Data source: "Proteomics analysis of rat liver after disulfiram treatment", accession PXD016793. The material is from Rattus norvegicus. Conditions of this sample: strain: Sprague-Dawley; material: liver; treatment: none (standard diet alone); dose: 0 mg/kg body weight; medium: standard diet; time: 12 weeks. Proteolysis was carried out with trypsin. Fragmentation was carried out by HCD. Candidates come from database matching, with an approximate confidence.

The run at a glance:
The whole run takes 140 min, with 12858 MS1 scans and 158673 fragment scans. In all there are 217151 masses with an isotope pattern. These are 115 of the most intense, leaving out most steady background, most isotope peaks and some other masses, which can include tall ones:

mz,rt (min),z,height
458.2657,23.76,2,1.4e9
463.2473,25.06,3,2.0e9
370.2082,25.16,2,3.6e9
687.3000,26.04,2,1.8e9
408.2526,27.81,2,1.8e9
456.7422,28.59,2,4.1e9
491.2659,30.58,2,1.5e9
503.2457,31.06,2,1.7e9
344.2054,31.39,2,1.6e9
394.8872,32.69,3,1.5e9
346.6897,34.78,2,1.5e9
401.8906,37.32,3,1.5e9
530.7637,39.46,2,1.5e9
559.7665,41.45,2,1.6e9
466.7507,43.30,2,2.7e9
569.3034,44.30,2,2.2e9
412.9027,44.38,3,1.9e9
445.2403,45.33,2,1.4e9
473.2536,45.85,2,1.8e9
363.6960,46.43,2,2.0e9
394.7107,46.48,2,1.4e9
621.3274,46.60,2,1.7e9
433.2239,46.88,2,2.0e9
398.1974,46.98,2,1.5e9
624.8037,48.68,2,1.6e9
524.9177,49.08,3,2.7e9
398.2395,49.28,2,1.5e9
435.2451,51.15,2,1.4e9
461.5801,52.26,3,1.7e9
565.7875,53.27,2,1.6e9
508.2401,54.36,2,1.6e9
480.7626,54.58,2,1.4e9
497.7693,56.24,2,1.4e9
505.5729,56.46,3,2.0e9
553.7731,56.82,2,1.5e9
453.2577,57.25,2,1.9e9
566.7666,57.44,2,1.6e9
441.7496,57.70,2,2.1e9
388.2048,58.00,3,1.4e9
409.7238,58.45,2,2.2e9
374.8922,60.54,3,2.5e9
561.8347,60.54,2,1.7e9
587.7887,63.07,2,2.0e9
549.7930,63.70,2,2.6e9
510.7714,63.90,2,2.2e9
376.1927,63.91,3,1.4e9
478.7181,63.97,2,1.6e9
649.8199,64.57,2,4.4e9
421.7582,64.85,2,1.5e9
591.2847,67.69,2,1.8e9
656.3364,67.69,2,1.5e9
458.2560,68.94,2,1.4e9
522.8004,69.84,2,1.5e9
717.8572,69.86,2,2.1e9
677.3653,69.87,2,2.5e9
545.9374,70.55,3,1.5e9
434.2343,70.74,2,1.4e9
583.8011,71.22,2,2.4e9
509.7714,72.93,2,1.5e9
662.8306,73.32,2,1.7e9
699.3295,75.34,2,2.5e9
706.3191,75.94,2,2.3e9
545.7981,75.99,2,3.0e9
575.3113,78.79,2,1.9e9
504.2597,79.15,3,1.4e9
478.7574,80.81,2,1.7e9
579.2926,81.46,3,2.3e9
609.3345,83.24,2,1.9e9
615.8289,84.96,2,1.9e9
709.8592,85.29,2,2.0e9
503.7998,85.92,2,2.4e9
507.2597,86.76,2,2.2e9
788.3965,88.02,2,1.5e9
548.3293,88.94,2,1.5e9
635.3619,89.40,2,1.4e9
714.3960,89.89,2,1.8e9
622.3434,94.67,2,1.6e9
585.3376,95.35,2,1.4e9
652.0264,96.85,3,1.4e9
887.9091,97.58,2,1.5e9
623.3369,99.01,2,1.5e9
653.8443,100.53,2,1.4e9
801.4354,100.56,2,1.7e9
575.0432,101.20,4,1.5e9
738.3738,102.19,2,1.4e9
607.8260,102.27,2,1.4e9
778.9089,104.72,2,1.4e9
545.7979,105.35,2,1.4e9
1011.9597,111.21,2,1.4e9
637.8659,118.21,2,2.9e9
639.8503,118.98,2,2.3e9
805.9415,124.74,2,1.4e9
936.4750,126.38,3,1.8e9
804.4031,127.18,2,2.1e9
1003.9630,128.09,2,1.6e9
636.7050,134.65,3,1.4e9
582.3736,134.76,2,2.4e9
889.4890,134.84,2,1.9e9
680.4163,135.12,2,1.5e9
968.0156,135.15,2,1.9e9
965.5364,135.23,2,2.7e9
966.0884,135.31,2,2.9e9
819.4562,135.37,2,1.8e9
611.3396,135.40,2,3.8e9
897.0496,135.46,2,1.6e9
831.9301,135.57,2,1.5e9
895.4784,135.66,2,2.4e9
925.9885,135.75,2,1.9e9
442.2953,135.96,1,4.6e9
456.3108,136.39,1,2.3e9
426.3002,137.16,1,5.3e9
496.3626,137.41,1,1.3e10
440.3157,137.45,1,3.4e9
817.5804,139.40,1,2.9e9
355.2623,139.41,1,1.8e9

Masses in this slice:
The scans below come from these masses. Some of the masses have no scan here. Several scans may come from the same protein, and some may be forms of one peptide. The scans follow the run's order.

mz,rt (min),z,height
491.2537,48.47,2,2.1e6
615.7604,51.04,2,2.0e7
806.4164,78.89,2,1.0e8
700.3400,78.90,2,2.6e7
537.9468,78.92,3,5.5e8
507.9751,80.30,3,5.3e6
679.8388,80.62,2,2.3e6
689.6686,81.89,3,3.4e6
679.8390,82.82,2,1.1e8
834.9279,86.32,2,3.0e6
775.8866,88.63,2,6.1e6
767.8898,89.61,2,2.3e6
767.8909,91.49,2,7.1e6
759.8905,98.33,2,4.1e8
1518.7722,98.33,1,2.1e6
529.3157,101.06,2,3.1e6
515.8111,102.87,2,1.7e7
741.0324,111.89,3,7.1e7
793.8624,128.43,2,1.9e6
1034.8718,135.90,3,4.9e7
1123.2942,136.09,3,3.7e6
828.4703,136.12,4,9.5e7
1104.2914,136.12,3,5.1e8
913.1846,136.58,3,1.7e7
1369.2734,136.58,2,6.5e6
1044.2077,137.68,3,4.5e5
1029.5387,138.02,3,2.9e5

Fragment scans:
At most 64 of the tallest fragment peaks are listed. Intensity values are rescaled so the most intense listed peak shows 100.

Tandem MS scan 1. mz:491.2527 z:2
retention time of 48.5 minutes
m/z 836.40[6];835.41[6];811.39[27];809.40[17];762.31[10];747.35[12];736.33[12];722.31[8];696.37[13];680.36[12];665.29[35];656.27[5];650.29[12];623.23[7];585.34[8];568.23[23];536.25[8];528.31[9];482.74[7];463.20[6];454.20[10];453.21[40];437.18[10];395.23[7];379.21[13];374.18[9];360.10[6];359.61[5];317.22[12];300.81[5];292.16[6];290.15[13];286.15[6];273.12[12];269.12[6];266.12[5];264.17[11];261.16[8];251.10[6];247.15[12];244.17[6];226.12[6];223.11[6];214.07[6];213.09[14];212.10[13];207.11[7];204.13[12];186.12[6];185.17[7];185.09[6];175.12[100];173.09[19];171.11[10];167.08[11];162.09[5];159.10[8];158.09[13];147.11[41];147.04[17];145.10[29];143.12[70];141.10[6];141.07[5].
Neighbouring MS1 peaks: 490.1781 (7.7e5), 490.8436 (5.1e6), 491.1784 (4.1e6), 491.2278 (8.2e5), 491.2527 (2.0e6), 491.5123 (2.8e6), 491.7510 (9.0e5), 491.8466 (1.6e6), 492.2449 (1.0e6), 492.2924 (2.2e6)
Annotation: a2 143.12, y1 147.11, b7 665.29, y8 811.39, y7-H2O 696.37, y3 317.22, b2 171.11, y5 528.31, y6 585.34, b8 722.31, p-NH3++ 482.74, internal GPN 269.12
Interpretation: GID[-18.0106]EGPNGLK
Confidence: 50%
Other contenders: GIDE[-18.0106]GPNGLK (35%)

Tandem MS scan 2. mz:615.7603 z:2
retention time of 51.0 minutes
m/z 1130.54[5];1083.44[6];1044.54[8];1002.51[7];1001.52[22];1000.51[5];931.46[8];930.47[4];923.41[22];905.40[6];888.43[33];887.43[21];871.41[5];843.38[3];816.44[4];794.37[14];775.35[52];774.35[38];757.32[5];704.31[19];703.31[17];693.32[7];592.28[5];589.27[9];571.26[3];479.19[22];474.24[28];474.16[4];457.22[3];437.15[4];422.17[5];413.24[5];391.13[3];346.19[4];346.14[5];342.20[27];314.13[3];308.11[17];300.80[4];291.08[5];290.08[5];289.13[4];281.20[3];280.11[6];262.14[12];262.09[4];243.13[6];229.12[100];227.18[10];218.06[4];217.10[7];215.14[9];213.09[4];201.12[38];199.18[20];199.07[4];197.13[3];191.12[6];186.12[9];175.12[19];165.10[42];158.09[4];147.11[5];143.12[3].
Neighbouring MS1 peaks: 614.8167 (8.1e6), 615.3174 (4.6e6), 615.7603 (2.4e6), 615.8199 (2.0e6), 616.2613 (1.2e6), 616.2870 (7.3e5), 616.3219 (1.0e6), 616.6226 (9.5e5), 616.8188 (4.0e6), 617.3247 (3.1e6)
Annotation: y4 479.19, y8 923.41, b2 308.11, y7 794.37, y2 262.14, y6 693.32, y8-H2O 905.40, a2 280.11, y9 1083.44, y3 422.17, y5 592.28, b3 437.15
Interpretation: FC[+57.0215]ETTIGC[+57.0215]KD
Confidence: 99%

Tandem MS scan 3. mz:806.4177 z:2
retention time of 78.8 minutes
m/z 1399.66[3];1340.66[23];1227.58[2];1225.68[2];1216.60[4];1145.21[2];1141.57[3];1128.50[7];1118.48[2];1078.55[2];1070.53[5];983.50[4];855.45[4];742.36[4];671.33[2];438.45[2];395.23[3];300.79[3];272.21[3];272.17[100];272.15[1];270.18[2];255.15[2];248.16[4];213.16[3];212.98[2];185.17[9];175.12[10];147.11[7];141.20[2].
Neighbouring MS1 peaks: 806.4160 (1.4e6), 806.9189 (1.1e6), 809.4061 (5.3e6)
Annotation: y2 272.17, b13 1340.66, y1 175.12, a2 185.17, y9 1070.53, y6 742.36, y8 983.50, y7 855.45, y13 1399.66, b2 213.16, y10 1141.57, y2-NH3 255.15, b3 270.18, b11 1078.55, y5 671.33
Interpretation: IVGSNASQLAHFDPR
Confidence: 99%

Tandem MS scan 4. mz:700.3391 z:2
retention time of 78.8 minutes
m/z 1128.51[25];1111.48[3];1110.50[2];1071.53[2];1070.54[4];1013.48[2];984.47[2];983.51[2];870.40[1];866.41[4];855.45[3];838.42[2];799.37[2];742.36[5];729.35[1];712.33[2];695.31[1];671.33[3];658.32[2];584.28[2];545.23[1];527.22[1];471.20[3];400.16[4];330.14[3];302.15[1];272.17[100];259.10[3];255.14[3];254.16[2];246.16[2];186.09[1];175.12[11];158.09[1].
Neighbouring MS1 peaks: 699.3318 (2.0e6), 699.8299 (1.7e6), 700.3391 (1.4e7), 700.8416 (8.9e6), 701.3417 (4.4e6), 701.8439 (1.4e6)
Compared with scan 3, this peptide measures about 212.16 Da lighter. The two peak together, so the shorter may have broken off the longer in the ion source. Recurring here: that scan's y1, y2, y5, y6, y7, y8 and y9. Shifted by that mass: that scan's b11 to 866.41 (b9 here), b13 to 1128.51 (b11 here).
Annotation: y2 272.17, b11 1128.51, y1 175.12, y6 742.36, y9 1070.54, internal HFD 400.16, b9 866.41, y7 855.45, y2-NH3 255.14, y5 671.33, internal AHFD 471.20, b3 259.10, b11-NH3 1111.48, b4 330.14, b11-H2O 1110.50, y2-H2O 254.16, b10 1013.48, b8-NH3 712.33, y8 983.51, y7-NH3 838.42, b7 658.32, y1-NH3 158.09, b8 729.35, b6-H2O 527.22, a4 302.15, internal NA 186.09
Interpretation: GSNASQLAHFDPR
Confidence: 99%

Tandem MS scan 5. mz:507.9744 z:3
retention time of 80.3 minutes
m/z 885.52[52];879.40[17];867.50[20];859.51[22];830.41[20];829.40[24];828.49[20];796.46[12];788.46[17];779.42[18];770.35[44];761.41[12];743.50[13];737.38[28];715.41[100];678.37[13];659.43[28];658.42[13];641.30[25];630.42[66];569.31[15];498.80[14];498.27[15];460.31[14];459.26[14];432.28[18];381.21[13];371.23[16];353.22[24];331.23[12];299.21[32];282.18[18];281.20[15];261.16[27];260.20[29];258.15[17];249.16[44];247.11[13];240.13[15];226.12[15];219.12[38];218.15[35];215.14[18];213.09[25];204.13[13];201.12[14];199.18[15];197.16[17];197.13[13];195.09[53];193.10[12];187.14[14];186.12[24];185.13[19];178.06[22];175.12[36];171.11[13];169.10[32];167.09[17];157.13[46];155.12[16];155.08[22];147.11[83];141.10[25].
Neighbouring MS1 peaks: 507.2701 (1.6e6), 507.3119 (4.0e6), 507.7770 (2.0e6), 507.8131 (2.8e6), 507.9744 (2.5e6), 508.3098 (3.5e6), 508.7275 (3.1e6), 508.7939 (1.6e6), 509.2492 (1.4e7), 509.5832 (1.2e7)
Annotation: y1 147.11, y6 630.42, b2 195.09, y2 260.20, b7 779.42, internal GIS 258.15, a2 167.09, internal IGIS 371.23, internal GIS-H2O 240.13, y4 460.31, y3++ 187.14, b7-H2O++ 381.21, b6 678.37, y7 743.50, b7-H2O 761.41
Interpretation: GHLK[+57.0215]ANTIGISLIK
Confidence: 70%
Other contenders: none of these (30%)

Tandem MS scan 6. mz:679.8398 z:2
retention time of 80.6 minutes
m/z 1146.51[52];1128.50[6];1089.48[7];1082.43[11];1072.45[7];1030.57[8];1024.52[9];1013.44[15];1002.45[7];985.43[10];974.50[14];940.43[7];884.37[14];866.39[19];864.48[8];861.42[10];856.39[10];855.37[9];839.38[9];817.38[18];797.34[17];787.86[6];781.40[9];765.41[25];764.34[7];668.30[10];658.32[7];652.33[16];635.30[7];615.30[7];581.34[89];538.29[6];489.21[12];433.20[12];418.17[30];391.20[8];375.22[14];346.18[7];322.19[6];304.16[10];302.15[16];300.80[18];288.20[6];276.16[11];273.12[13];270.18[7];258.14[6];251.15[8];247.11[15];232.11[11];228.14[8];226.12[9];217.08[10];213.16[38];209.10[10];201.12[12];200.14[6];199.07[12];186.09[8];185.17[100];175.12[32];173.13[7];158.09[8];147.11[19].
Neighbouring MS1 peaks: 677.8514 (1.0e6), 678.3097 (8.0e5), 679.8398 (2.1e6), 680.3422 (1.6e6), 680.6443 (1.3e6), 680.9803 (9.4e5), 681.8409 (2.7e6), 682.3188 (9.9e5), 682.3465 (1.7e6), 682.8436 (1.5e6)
Relative to scan 3, this peptide measures about 253.16 Da lighter. The peaks in common include scan 3's b2 and b3. Moved by the same mass: that scan's y5 to 418.17 (y3 here), y6 to 489.21 (y4 here), y9 to 817.38 (y7 here), y13 to 1146.51 (y11 here).
Annotation: a2 185.17, y11 1146.51, b2 213.16, y3 418.17, y7 817.38, internal SNA 273.12, y4 489.21, y9-NH3 985.43, y9 1002.45, b3 270.18, y10 1089.48, y10-NH3 1072.45, y11-H2O 1128.50, internal LAH 322.19
Interpretation: IVGSNASQLAHFD
Confidence: 99%

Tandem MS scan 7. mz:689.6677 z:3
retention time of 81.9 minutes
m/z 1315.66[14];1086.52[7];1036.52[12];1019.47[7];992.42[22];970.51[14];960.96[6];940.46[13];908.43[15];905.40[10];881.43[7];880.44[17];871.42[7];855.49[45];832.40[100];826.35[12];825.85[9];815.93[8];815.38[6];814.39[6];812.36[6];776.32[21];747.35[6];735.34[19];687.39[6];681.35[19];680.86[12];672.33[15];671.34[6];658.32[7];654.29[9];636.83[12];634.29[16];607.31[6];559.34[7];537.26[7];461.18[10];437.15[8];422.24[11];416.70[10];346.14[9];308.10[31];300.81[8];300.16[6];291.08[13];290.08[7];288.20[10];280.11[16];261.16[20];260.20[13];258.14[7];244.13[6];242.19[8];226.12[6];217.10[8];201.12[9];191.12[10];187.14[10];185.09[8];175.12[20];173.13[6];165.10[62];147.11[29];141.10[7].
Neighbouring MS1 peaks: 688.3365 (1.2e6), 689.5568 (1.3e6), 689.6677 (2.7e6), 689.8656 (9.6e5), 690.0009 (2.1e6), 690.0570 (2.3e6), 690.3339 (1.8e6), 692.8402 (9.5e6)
Against scan 2, the neutral mass is about 836.48 Da heavier. Shared peaks include scan 2's b2 and b3. Moved by the same mass: that scan's y4 to 1315.66 (y12 here).
Annotation: y8 855.49, b2 308.10, y1 147.11, y16++ 880.44, a2 280.11, y9 970.51, y12 1315.66, y2 260.20, internal GC[+57.0215]KD 461.18, y3++ 187.14, y15++ 815.93, y2-H2O 242.19, b3 437.15, y12++ 658.32, y5 559.34, y6 687.39, b17++ 960.96
Interpretation: FC[+57.0215]ETTIGC[+57.0215]KDPAQGQ[+0.9840]LLK
Confidence: 90%
Other contenders: FC[+57.0215]ETTIGC[+57.0215]KDPAQ[+0.9840]GQLLK (5%)

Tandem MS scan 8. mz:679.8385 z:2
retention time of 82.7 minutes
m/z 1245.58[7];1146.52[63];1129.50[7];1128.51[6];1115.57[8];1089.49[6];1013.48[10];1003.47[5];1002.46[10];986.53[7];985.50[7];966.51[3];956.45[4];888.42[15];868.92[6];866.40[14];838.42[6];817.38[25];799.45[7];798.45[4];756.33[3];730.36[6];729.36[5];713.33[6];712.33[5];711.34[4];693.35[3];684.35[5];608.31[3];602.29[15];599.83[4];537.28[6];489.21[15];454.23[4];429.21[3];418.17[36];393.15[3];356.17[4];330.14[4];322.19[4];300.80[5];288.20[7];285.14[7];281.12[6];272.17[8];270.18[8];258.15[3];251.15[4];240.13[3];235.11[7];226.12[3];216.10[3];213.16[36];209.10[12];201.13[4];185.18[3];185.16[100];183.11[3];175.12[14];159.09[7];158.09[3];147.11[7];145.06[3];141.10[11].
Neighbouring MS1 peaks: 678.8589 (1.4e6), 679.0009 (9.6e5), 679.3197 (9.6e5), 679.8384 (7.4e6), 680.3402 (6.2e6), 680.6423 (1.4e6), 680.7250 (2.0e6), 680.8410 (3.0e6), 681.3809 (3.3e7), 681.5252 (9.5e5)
Same precursor as scan 6, but 2 min later. The peaks in common include scan 6's b2, b3, y3, y4, y7, y9, y10 and y11.
Annotation: a2 185.16, y11 1146.52, b2 213.16, y3 418.17, y7 817.38, y5 602.29, y8 888.42, y4 489.21, internal AH 209.10, y9 1002.46, b3 270.18, internal HF 285.14, y12 1245.58, y11-NH3 1129.50, y10 1089.49, y11-H2O 1128.51, y6 730.36, y6-NH3 713.33, y2 281.12, y6-H2O 712.33, internal AHF 356.17, internal GSNA 330.14, b5-NH3 454.23, internal LAH 322.19, internal GS 145.06, internal SQ 216.10
Interpretation: IVGSNASQLAHFD
Confidence: 99%

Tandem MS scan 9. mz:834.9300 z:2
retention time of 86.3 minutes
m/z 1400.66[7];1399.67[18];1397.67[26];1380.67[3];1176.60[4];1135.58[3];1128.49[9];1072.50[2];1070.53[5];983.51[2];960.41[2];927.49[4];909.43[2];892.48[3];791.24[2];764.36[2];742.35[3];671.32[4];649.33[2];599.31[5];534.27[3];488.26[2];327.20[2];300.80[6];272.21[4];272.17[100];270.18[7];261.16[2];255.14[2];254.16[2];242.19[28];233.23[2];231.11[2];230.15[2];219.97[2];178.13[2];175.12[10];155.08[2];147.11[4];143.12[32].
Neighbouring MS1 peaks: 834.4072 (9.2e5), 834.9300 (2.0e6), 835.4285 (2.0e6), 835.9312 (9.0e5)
Compared with scan 3, the neutral mass is about 57.02 Da heavier. Recurring here: that scan's y1, y2, y5, y6, y8, y9 and y13. Shifted by that mass: that scan's b2 to 270.18, b3 to 327.20, b11 to 1135.58, b13 to 1397.67.
Annotation: y2 272.17, a1 143.12, a2 242.19, b13 1397.67, y13 1399.67, y1 175.12, b2 270.18, y9 1070.53, b6 599.31, y5 671.32, b9 927.49, b11 1135.58, y6 742.35, y4 534.27, b13-NH3 1380.67, b3 327.20, y2-NH3 255.14, y8 983.51, y2-H2O 254.16
Interpretation: [+57.0215]-IVGSNASQLAHFDPR
Confidence: 70%
Other contenders: none of these (30%)

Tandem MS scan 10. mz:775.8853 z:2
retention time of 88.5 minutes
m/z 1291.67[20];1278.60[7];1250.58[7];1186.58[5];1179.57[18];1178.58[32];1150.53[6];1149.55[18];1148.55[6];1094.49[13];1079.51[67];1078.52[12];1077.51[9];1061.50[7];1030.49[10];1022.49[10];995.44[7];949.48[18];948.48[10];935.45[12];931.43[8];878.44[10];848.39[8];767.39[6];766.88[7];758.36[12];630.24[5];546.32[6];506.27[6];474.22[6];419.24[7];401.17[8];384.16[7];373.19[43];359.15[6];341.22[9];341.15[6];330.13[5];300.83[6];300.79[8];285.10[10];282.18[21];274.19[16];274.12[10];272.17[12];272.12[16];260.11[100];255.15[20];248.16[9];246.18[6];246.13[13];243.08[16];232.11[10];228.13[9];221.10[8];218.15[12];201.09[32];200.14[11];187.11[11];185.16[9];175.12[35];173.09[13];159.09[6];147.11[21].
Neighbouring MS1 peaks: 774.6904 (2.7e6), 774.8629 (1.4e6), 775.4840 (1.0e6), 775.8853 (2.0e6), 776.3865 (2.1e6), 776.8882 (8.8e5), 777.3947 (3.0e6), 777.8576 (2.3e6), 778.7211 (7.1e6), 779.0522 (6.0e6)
Annotation: b2 260.11, y11 1079.51, b3 373.19, y12 1178.58, y1 147.11, y13 1291.67, internal C[+57.0215]I-CO 246.13, y9 935.45, y2 218.15, y2-H2O 200.14, a2 232.11, internal C[+57.0215]I 274.12, y10 1022.49, y8 878.44, y11-H2O 1061.50, p-H2O++ 766.88, immonium W 159.09, y6 546.32
Interpretation: VC[+57.0215]IVGSGNW[+31.9898]GSAIAK
Confidence: 85%
Other contenders: none of these (15%)

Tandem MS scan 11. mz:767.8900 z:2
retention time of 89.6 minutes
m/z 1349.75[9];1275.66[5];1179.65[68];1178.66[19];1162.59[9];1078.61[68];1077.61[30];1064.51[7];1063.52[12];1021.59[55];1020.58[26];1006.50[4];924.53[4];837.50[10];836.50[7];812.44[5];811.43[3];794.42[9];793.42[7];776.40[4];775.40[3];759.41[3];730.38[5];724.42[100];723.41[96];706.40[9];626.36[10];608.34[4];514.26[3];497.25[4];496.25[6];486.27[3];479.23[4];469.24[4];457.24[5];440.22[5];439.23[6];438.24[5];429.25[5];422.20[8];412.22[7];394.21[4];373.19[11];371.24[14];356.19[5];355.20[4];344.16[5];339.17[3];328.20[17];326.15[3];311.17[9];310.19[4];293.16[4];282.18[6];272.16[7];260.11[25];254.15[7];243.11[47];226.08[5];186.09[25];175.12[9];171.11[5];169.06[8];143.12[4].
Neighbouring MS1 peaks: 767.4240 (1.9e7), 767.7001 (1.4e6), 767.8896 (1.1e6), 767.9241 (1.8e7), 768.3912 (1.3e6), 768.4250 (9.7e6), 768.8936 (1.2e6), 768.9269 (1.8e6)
Annotation: none made
Interpretation: none found

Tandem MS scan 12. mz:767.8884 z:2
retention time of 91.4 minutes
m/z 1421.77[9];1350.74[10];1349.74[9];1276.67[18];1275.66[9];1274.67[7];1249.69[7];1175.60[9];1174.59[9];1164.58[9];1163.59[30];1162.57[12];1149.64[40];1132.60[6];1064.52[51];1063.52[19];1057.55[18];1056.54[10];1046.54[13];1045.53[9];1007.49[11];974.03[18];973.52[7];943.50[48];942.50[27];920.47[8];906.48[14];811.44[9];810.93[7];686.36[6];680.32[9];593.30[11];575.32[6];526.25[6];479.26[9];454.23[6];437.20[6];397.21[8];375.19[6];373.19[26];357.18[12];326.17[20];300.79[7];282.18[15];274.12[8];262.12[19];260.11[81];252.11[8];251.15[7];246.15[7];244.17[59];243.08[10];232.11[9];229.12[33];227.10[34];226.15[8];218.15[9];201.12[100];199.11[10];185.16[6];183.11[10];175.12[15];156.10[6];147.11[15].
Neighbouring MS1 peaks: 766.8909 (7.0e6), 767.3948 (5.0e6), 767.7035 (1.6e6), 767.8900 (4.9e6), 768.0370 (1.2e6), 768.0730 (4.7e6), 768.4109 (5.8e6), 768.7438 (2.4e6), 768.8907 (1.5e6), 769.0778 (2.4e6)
Annotation: y2-NH3 201.12, b2 260.11, b3 373.19, y11 1063.52, y1 147.11, y12 1162.57, y2 218.15, y13 1275.66, a2 232.11
Interpretation: VC[+57.0215]IVGSGNW[+15.9949]GSAIAK
Confidence: 35%
Other contenders: none of these (65%)

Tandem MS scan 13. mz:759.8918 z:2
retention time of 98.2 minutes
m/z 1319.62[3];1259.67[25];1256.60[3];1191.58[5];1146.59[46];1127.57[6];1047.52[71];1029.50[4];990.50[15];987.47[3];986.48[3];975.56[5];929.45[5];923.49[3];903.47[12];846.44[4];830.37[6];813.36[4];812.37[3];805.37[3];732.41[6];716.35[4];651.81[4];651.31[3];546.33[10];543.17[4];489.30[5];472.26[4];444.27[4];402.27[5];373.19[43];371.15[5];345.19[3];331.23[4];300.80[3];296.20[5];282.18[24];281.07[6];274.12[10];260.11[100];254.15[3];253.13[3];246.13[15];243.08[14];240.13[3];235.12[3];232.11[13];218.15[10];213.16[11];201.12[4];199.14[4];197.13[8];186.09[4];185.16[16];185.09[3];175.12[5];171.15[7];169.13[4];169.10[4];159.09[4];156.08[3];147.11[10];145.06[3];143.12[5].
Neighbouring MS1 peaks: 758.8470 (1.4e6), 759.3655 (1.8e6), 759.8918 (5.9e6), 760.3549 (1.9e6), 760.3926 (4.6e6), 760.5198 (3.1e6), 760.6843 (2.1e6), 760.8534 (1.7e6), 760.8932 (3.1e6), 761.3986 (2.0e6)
Against scan 10, the neutral mass is about 31.99 Da lighter. Recurring here: that scan's b2, b3, y1, y2 and y6. Shifted by that mass: that scan's y8 to 846.44, y9 to 903.47, y10 to 990.50, y11 to 1047.52, y12 to 1146.59.
Annotation: b2 260.11, y11 1047.52, y12 1146.59, b3 373.19, y13 1259.67, internal IV-CO 185.16, y10 990.50, internal C[+57.0215]I-CO 246.13, a2 232.11, y9 903.47, internal IV 213.16, y2 218.15, y6 546.33, y1 147.11, internal C[+57.0215]I 274.12, y7 732.41, y5 489.30, y4 402.27, y3 331.23, y8 846.44, y2-NH3 201.12, a4 444.27, b4 472.26, immonium W 159.09, a3 345.19, internal GS 145.06
Interpretation: VC[+57.0215]IVGSGNWGSAIAK
Confidence: 99%

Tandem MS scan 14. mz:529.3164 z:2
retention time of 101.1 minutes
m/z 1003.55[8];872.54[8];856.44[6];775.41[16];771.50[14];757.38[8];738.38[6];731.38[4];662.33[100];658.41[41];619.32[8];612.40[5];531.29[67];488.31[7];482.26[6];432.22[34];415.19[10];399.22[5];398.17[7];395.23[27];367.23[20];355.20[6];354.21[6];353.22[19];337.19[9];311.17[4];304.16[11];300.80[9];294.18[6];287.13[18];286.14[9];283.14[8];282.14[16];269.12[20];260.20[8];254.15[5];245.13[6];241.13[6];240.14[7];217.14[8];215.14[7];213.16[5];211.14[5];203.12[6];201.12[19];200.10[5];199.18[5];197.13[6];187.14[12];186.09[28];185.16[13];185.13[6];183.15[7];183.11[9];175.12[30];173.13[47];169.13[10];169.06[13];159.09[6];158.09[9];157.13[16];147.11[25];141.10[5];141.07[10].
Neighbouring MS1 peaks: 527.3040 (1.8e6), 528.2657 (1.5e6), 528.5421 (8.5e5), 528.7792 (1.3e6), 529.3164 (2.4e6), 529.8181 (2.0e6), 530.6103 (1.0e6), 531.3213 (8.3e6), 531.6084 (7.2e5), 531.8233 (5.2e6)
Annotation: y6 658.41, b2 186.09, y1 147.11, b3-H2O 269.12, b3 287.13, y7 771.50, b2-NH3 169.06, a2 158.09, internal GIS[+27.9949] 286.14, y8 872.54, y2 260.20, y4 488.31, internal IGIS[+27.9949] 399.22
Interpretation: ANTIGIS[+27.9949]LIK
Confidence: 90%

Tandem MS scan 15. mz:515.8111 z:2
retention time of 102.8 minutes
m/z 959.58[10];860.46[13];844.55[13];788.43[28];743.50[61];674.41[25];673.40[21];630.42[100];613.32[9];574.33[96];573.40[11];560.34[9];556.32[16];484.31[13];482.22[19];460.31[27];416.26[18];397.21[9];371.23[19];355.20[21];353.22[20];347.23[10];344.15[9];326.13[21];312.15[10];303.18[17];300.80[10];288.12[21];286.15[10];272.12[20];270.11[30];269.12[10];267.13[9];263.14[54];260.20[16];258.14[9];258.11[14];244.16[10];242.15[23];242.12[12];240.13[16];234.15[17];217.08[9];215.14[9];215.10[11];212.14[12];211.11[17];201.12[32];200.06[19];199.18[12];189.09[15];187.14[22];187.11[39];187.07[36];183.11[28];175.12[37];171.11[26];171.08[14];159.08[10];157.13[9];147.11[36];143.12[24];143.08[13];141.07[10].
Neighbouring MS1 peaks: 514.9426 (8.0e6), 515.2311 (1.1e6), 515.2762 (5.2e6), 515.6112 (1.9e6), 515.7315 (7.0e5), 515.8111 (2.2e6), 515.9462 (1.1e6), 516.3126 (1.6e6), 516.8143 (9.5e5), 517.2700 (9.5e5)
Annotation: y6 630.42, y7 743.50, b2 187.07, y1 147.11, b3-H2O 270.11, y4 460.31, b3 288.12, internal IGIS 371.23, internal GIS-H2O 240.13, y2 260.20, y8 844.55, y5 573.40, a2 159.08, y9 959.58, internal GIS 258.14
Interpretation: AN[+0.9840]TIGISLIK
Confidence: 99%

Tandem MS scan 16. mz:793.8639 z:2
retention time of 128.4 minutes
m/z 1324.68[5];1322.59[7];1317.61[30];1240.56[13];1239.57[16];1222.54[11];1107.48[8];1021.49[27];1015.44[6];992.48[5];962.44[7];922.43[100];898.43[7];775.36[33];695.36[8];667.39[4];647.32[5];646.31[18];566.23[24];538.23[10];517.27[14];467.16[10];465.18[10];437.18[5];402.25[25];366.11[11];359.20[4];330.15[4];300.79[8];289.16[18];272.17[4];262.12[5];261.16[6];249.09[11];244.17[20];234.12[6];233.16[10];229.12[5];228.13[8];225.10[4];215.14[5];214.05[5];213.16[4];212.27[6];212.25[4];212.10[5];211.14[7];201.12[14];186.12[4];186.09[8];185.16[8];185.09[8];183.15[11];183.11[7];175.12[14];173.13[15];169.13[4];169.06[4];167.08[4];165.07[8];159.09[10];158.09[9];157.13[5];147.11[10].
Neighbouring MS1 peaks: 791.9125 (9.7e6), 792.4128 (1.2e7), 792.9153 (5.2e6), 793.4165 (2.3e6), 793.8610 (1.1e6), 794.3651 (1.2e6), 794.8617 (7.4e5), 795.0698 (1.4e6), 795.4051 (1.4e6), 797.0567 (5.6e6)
Annotation: y8 922.43, y7 775.36, y9 1021.49, y4 402.25, b4 566.23, y6 646.31, y3 289.16, y10 1239.57, a2 173.13, y1 175.12, y5 517.27, b2 201.12, y10-NH3 1222.54, internal M[+15.9949]W[+31.9898] 366.11, internal TM[+15.9949] 249.09, internal TM[+15.9949]W[+31.9898] 467.16, a4 538.23, immonium W 159.09, internal M[+15.9949]W[+31.9898]V 465.18, y1-NH3 158.09, internal IGG 228.13, y11-CH4SO 1322.59, b2-H2O 183.11, internal DI 229.12, b3-H2O 330.15
Interpretation: VTM[+15.9949]W[+31.9898]VFEEDIGGR
Confidence: 90%

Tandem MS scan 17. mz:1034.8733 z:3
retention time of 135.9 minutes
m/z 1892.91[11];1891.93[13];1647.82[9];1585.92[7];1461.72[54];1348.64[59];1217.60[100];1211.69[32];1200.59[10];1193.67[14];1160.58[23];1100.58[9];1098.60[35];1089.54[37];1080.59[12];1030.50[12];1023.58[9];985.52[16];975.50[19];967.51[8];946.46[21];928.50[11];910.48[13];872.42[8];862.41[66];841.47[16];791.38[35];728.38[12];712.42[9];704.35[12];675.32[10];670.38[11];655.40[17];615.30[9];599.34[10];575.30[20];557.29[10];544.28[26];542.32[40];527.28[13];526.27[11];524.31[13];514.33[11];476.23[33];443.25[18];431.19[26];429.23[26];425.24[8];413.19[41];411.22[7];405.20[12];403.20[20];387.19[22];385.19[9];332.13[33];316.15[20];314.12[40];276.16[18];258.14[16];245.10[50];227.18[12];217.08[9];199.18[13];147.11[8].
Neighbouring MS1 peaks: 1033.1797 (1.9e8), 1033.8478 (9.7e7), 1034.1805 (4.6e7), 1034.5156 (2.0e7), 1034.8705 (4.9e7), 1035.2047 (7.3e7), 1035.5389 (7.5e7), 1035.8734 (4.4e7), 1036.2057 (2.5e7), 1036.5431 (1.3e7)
Annotation: y12 1217.60, y8 862.41, y13 1348.64, y14 1461.72, internal PM[+15.9949] 245.10, internal PM[+15.9949]S-H2O 314.12, b5 542.32, y10 1089.54, y7 791.38, b11 1098.60, internal PM[+15.9949]S 332.13, y4 476.23, b12 1211.69, internal ISEV 429.23, internal PM[+15.9949]SVL 544.28, internal PM[+15.9949]SV 431.19, y11 1160.58, y3-H2O 387.19, y18++ 946.46, internal SEV 316.15, y5 575.30, y9 975.50, b4 443.25, y2 276.16, b6 655.40, y2-H2O 258.14, b8 841.47, b12-H2O 1193.67, b9-H2O 910.48, b5-H2O 524.31, a2 199.18, b11-H2O 1080.59, b2 227.18, y3 405.20, y6 704.35, a5 514.33, b9 928.50, internal PM[+15.9949]SVLM 675.32, y5-H2O 557.29, b10-H2O 1023.58, internal SE 217.08, y16 1647.82, b7 712.42, y1 147.11, b4-H2O 425.24
Interpretation: LISEVIGESLGIPM[+15.9949]SVLMGANIASEVAEEK
Confidence: 99%

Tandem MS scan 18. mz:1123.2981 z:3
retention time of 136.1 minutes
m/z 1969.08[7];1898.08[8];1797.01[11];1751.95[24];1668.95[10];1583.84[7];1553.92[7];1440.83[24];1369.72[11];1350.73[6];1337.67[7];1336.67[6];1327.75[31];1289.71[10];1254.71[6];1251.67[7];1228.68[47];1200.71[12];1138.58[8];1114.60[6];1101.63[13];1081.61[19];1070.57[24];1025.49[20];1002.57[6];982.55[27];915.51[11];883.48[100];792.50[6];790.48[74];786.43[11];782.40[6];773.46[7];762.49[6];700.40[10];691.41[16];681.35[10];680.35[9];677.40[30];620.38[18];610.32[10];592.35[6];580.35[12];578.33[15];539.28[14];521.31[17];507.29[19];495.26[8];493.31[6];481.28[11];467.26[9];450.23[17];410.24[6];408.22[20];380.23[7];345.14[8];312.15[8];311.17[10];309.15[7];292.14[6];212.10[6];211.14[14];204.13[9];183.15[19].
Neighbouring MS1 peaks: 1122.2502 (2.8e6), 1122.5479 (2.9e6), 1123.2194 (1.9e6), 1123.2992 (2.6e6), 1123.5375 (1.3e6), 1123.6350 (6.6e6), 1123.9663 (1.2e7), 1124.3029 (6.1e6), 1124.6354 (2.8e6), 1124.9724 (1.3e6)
Annotation: y7 883.48, b8 790.48, y10 1228.68, y11 1327.75, y8 982.55, y12 1440.83, internal PPNV 408.22, a2 183.15, y9 1081.61, internal PPNVV 507.29, b6 620.38, b5 521.31, b7 691.41, internal PPNVVA 578.33, internal PDVVQ 539.28, b2 211.14, b11 1101.63, b12 1200.71, internal PNVVAV 580.35, y16 1797.01, y6 786.43, internal PNVVA 481.28, internal PDVVQA 610.32, y14 1668.95, internal PNV 311.17, y24++ 1289.71, y2 204.13, internal PH[+57.0215]QFI 680.35, internal VPD 312.15, internal TGAD 345.14, y18 1969.08, y13 1553.92, internal PPN 309.15, b8-NH3 773.46, a8 762.49, b10 1002.57, internal PN 212.10, internal PNVV 410.24, a5 493.31, internal PH[+57.0215] 292.14
Interpretation: LPPNVVAVPDVVQAATGADILVFVVPH[+57.0215]QFIGK
Confidence: 75%
Other contenders: none of these (25%)

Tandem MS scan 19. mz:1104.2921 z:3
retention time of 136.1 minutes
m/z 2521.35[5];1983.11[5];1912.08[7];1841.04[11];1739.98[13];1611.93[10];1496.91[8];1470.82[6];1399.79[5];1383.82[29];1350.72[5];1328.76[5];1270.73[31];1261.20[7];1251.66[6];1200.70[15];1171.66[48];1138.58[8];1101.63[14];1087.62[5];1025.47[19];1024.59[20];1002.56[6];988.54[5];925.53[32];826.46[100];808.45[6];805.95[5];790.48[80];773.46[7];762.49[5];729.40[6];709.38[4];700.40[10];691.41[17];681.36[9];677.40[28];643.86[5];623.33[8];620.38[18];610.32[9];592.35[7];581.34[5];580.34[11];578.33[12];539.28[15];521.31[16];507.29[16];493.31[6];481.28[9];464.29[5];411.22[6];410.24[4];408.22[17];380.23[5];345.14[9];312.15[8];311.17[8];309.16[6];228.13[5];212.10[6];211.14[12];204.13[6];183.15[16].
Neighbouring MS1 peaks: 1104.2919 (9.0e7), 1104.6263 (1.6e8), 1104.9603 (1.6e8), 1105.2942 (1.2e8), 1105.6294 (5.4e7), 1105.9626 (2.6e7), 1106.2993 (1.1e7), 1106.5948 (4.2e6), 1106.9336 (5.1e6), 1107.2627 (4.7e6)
Annotation: y7 826.46, b8 790.48, y10 1171.66, y8 925.53, y11 1270.73, y12 1383.82, y9 1024.59, b6 620.38, b7 691.41, internal PPNV 408.22, internal PPNVV 507.29, b5 521.31, a2 183.15, internal PDVVQ 539.28, b12 1200.70, b11 1101.63, y16 1739.98, b2 211.14, internal PPNVVA 578.33, y17 1841.04, internal PNVVAV 580.34, y14 1611.93, internal PDVVQA 610.32, internal PNVVA 481.28, internal TGAD 345.14, internal PHQFI 623.33, internal PNV 311.17, internal VPD 312.15, y13 1496.91, y18 1912.08, y5 592.35, y24++ 1261.20, b8-NH3 773.46, internal PPN 309.16, y2 204.13, internal VPDV 411.22, internal PN 212.10, b15 1470.82, y6 729.40, b10 1002.56, a5 493.31, a8 762.49, b13 1328.76, b14 1399.79, y19 1983.11, internal VQ 228.13, internal PNVV 410.24
Interpretation: LPPNVVAVPDVVQAATGADILVFVVPHQFIGK
Confidence: 98%

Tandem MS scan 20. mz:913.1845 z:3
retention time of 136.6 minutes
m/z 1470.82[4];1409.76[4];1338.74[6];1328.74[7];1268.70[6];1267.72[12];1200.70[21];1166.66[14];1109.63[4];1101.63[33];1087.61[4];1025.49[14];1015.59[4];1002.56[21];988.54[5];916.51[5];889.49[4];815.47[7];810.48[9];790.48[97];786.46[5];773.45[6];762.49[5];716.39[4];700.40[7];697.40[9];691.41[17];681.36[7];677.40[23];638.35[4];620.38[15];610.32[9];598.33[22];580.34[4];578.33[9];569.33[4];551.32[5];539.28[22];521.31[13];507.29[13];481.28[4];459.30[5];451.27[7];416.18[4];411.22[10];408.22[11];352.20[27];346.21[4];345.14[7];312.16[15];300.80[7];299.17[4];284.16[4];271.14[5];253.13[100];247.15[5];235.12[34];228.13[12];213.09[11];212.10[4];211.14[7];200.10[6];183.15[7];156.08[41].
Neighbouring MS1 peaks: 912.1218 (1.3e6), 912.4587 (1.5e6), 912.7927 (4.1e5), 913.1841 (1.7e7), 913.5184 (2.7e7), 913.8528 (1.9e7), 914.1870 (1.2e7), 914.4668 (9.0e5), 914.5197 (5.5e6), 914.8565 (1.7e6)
Against scan 19, this peptide measures about 573.32 Da lighter. The peaks in common include that scan's b6, b7, b8, b10, b11, b12, b13 and b15. Shifted by that mass: scan 19's y6 to 156.08 (y1 here), y7 to 253.13 (y2 here), y8 to 352.20 (y3 here), y9 to 451.27 (y4 here), y10 to 598.33 (y5 here).
Annotation: y2 253.13, b8 790.48, y1 156.08, y2-H2O 235.12, b11 1101.63, y3 352.20, internal PDVVQ 539.28, y5 598.33, b10 1002.56, b12 1200.70, b7 691.41, b6 620.38, internal VPD 312.16, y11 1166.66, internal PPNVV 507.29, b5 521.31, internal VQ 228.13, internal PPNV 408.22, internal PD 213.09, internal VPDV 411.22, internal PDVVQA 610.32, internal PPNVVA 578.33, y7 810.48, y6 697.40, internal TGAD 345.14, a2 183.15, b2 211.14, y4 451.27, b13 1328.74, internal QA 200.10, b8-NH3 773.45, y13 1338.74, internal LVFV 459.30, a8 762.49, internal VF 247.15, internal QAA 271.14, internal VFV 346.21, internal PNVVA 481.28, b15 1470.82, internal PNVVAV 580.34, internal VQA 299.17, internal PN 212.10, y10 1109.63
Interpretation: LPPNVVAVPDVVQAATGADILVFVVPH
Confidence: 99%

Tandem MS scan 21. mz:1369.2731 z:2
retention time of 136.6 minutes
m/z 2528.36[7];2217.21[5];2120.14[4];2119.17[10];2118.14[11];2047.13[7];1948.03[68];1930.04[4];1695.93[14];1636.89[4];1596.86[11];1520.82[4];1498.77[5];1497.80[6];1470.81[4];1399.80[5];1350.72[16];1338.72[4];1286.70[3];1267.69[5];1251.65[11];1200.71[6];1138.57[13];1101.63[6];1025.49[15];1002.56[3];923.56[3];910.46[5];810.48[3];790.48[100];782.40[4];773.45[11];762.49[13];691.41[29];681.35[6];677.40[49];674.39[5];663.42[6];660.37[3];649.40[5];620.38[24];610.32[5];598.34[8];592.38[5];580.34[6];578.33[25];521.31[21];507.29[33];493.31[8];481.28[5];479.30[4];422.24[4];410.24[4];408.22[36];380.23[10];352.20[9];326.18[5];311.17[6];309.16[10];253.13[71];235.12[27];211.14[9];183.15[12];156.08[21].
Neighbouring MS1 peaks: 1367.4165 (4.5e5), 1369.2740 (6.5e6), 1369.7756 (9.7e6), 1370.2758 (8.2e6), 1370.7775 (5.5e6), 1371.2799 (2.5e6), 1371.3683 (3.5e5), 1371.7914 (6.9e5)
The same neutral mass as scan 20, in a different charge state and at about the same time. Recurring here: scan 20's b12, b15, y1, y2, y3, y5, y7 and y13.
Annotation: b8 790.48, y2 253.13, y19 1948.03, internal PPNV 408.22, internal PPNVV 507.29, b7 691.41, y2-H2O 235.12, internal PPNVVA 578.33, b6 620.38, y1 156.08, b5 521.31, a8 762.49, a2 183.15, y21 2118.14, b8-NH3 773.45, internal PPN 309.16, b2 211.14, y3 352.20, a5 493.31, y5 598.34, y20 2047.13, internal PNVVAV 580.34, a7 663.42, b12 1200.71, b11 1101.63, internal PNV 311.17, b7-NH3 674.39, internal PNVVA 481.28, b14 1399.80, a6 592.38, y12 1267.69, y22 2217.21, internal PDVVQA 610.32, y16 1636.89, y15-NH3 1520.82, b4 422.24, b15 1470.81, internal PNVV 410.24, y19-H2O 1930.04, y13 1338.72, y7 810.48, b10 1002.56, y8 923.56
Interpretation: LPPNVVAVPDVVQAATGADILVFVVPH
Confidence: 99%

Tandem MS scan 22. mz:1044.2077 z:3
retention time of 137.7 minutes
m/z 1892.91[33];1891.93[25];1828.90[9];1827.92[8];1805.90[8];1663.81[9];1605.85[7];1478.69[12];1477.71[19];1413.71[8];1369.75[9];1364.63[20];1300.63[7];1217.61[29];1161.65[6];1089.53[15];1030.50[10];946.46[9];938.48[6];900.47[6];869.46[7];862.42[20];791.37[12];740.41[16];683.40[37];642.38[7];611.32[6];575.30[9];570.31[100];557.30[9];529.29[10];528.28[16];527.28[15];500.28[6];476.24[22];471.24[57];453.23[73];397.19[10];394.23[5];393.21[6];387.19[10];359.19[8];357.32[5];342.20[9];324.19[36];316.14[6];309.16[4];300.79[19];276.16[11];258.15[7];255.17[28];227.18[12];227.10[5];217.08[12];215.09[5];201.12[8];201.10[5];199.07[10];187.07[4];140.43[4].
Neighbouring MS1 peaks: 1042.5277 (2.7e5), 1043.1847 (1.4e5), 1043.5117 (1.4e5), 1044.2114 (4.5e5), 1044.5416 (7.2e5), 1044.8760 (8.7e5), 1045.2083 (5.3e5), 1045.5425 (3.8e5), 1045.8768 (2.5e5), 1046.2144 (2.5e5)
Relative to scan 17, the neutral mass is about 28.00 Da heavier. Recurring here: scan 17's y2, y4, y5, y7, y8, y10, y12 and y18++. Shifted by that mass: scan 17's b4 to 471.24, b5 to 570.31, b6 to 683.40, b7 to 740.41, b8 to 869.46.
Annotation: b5 570.31, b4-H2O 453.23, b4 471.24, b6 683.40, b3-H2O 324.19, y12 1217.61, b2 255.17, y18 1891.93, y4 476.24, y13 1364.63, y8 862.42, y14 1477.71, b7 740.41, internal PMSVL 528.28, y10 1089.53, y7 791.37, a2 227.18, internal SE 217.08, y2 276.16, internal SE-H2O 199.07, y3-H2O 387.19, y5 575.30, b3 342.20, y5-H2O 557.30, y16 1663.81, y18++ 946.46, y14-CH4SO 1413.71, internal IS 201.12, y18-CH4SO 1827.92, y2-H2O 258.15, b8 869.46, y13-CH4SO 1300.63, b9-H2O 938.48, internal GE 187.07
Interpretation: [+27.9949]-LISEVIGESLGIPMSVLM[+15.9949]GANIASEVAEEK
Confidence: 90%

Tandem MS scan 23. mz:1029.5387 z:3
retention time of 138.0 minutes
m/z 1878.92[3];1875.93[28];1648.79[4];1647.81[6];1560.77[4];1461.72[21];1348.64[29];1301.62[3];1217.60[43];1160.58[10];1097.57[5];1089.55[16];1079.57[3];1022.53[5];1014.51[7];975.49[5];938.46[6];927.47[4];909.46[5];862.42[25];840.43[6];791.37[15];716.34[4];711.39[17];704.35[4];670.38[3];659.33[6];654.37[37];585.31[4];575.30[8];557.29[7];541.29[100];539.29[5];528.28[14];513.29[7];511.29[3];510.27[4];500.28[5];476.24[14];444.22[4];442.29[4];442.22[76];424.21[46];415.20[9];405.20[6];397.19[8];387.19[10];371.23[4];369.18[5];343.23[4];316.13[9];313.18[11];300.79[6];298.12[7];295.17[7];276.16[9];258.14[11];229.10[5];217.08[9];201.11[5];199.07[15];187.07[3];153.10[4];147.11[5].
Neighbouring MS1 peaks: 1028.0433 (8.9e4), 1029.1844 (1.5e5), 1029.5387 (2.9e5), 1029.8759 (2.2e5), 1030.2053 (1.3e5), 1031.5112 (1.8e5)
Against scan 17, this peptide measures about 16.00 Da lighter. Recurring here: scan 17's y8, y9, y10, y11, y12, y13, y14 and y16. Shifted by that mass, divided by the ion's charge: scan 17's y18++ to 938.46.
Annotation: y12 1217.60, y13 1348.64, y18 1875.93, y8 862.42, y14 1461.72, y10 1089.55, y7 791.37, internal PMSVL 528.28, y4 476.24, y2-H2O 258.14, y11 1160.58, y3-H2O 387.19, internal PMSV 415.20, internal PMS 316.13, y2 276.16, y5 575.30, y5-H2O 557.29, y20-H2O++ 1014.51, internal PMS-H2O 298.12, internal PMSVLM 659.33, y16 1647.81, y3 405.20, y18++ 938.46, y1 147.11, y9 975.49, y6 704.35, internal SLGI 371.23
Interpretation: LISEVIGESLGIPMSVLMGANIASEVAEEK
Confidence: 99%

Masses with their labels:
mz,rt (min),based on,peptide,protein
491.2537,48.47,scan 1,GID[-18.0106]EGPNGLK (site uncertain),Gpd1
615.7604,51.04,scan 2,FC[+57.0215]ETTIGC[+57.0215]KD,Gpd1
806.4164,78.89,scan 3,IVGSNASQLAHFDPR,Gpd1
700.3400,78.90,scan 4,GSNASQLAHFDPR,Gpd1
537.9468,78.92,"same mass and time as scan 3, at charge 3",IVGSNASQLAHFDPR,Gpd1
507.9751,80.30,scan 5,GHLK[+57.0215]ANTIGISLIK (uncertain),"Gpd1, if the peptide is right"
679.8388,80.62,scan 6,IVGSNASQLAHFD,Gpd1
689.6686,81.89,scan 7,FC[+57.0215]ETTIGC[+57.0215]KDPAQGQ[+0.9840]LLK (site uncertain),Gpd1
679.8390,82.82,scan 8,IVGSNASQLAHFD,Gpd1
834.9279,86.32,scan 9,[+57.0215]-IVGSNASQLAHFDPR (uncertain),"Gpd1, if the peptide is right"
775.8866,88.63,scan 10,VC[+57.0215]IVGSGNW[+31.9898]GSAIAK,Gpd1
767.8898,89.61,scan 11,no label,-
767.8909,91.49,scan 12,VC[+57.0215]IVGSGNW[+15.9949]GSAIAK (only a guess),"Gpd1, if the peptide is right"
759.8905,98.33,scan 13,VC[+57.0215]IVGSGNWGSAIAK,Gpd1
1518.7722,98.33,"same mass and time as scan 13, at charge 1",VC[+57.0215]IVGSGNWGSAIAK,Gpd1
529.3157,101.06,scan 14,ANTIGIS[+27.9949]LIK,Gpd1
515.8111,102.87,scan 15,AN[+0.9840]TIGISLIK,Gpd1
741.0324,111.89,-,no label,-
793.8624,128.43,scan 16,VTM[+15.9949]W[+31.9898]VFEEDIGGR,Gpd1
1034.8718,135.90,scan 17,LISEVIGESLGIPM[+15.9949]SVLMGANIASEVAEEK,Gpd1
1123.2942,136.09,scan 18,LPPNVVAVPDVVQAATGADILVFVVPH[+57.0215]QFIGK (uncertain),"Gpd1, if the peptide is right"
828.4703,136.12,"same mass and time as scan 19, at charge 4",LPPNVVAVPDVVQAATGADILVFVVPHQFIGK,Gpd1
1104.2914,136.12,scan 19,LPPNVVAVPDVVQAATGADILVFVVPHQFIGK,Gpd1
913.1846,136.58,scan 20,LPPNVVAVPDVVQAATGADILVFVVPH,Gpd1
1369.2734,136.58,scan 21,LPPNVVAVPDVVQAATGADILVFVVPH,Gpd1
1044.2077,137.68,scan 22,[+27.9949]-LISEVIGESLGIPMSVLM[+15.9949]GANIASEVAEEK,Gpd1
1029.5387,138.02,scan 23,LISEVIGESLGIPMSVLMGANIASEVAEEK,Gpd1

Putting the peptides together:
- Scans 1, 2, 3, 4, 6, 7, 8, 10, 13, 14, 15, 16, 17, 19, 20, 21, 22 and 23: 12 peptides of Glycerol-3-phosphate dehydrogenase [NAD(+)], cytoplasmic (Gpd1, O35077). These scans cover residues 6-48, 69-100 and 111-178 of its 349 residues. Scans 5, 9, 12 and 18 may belong here too.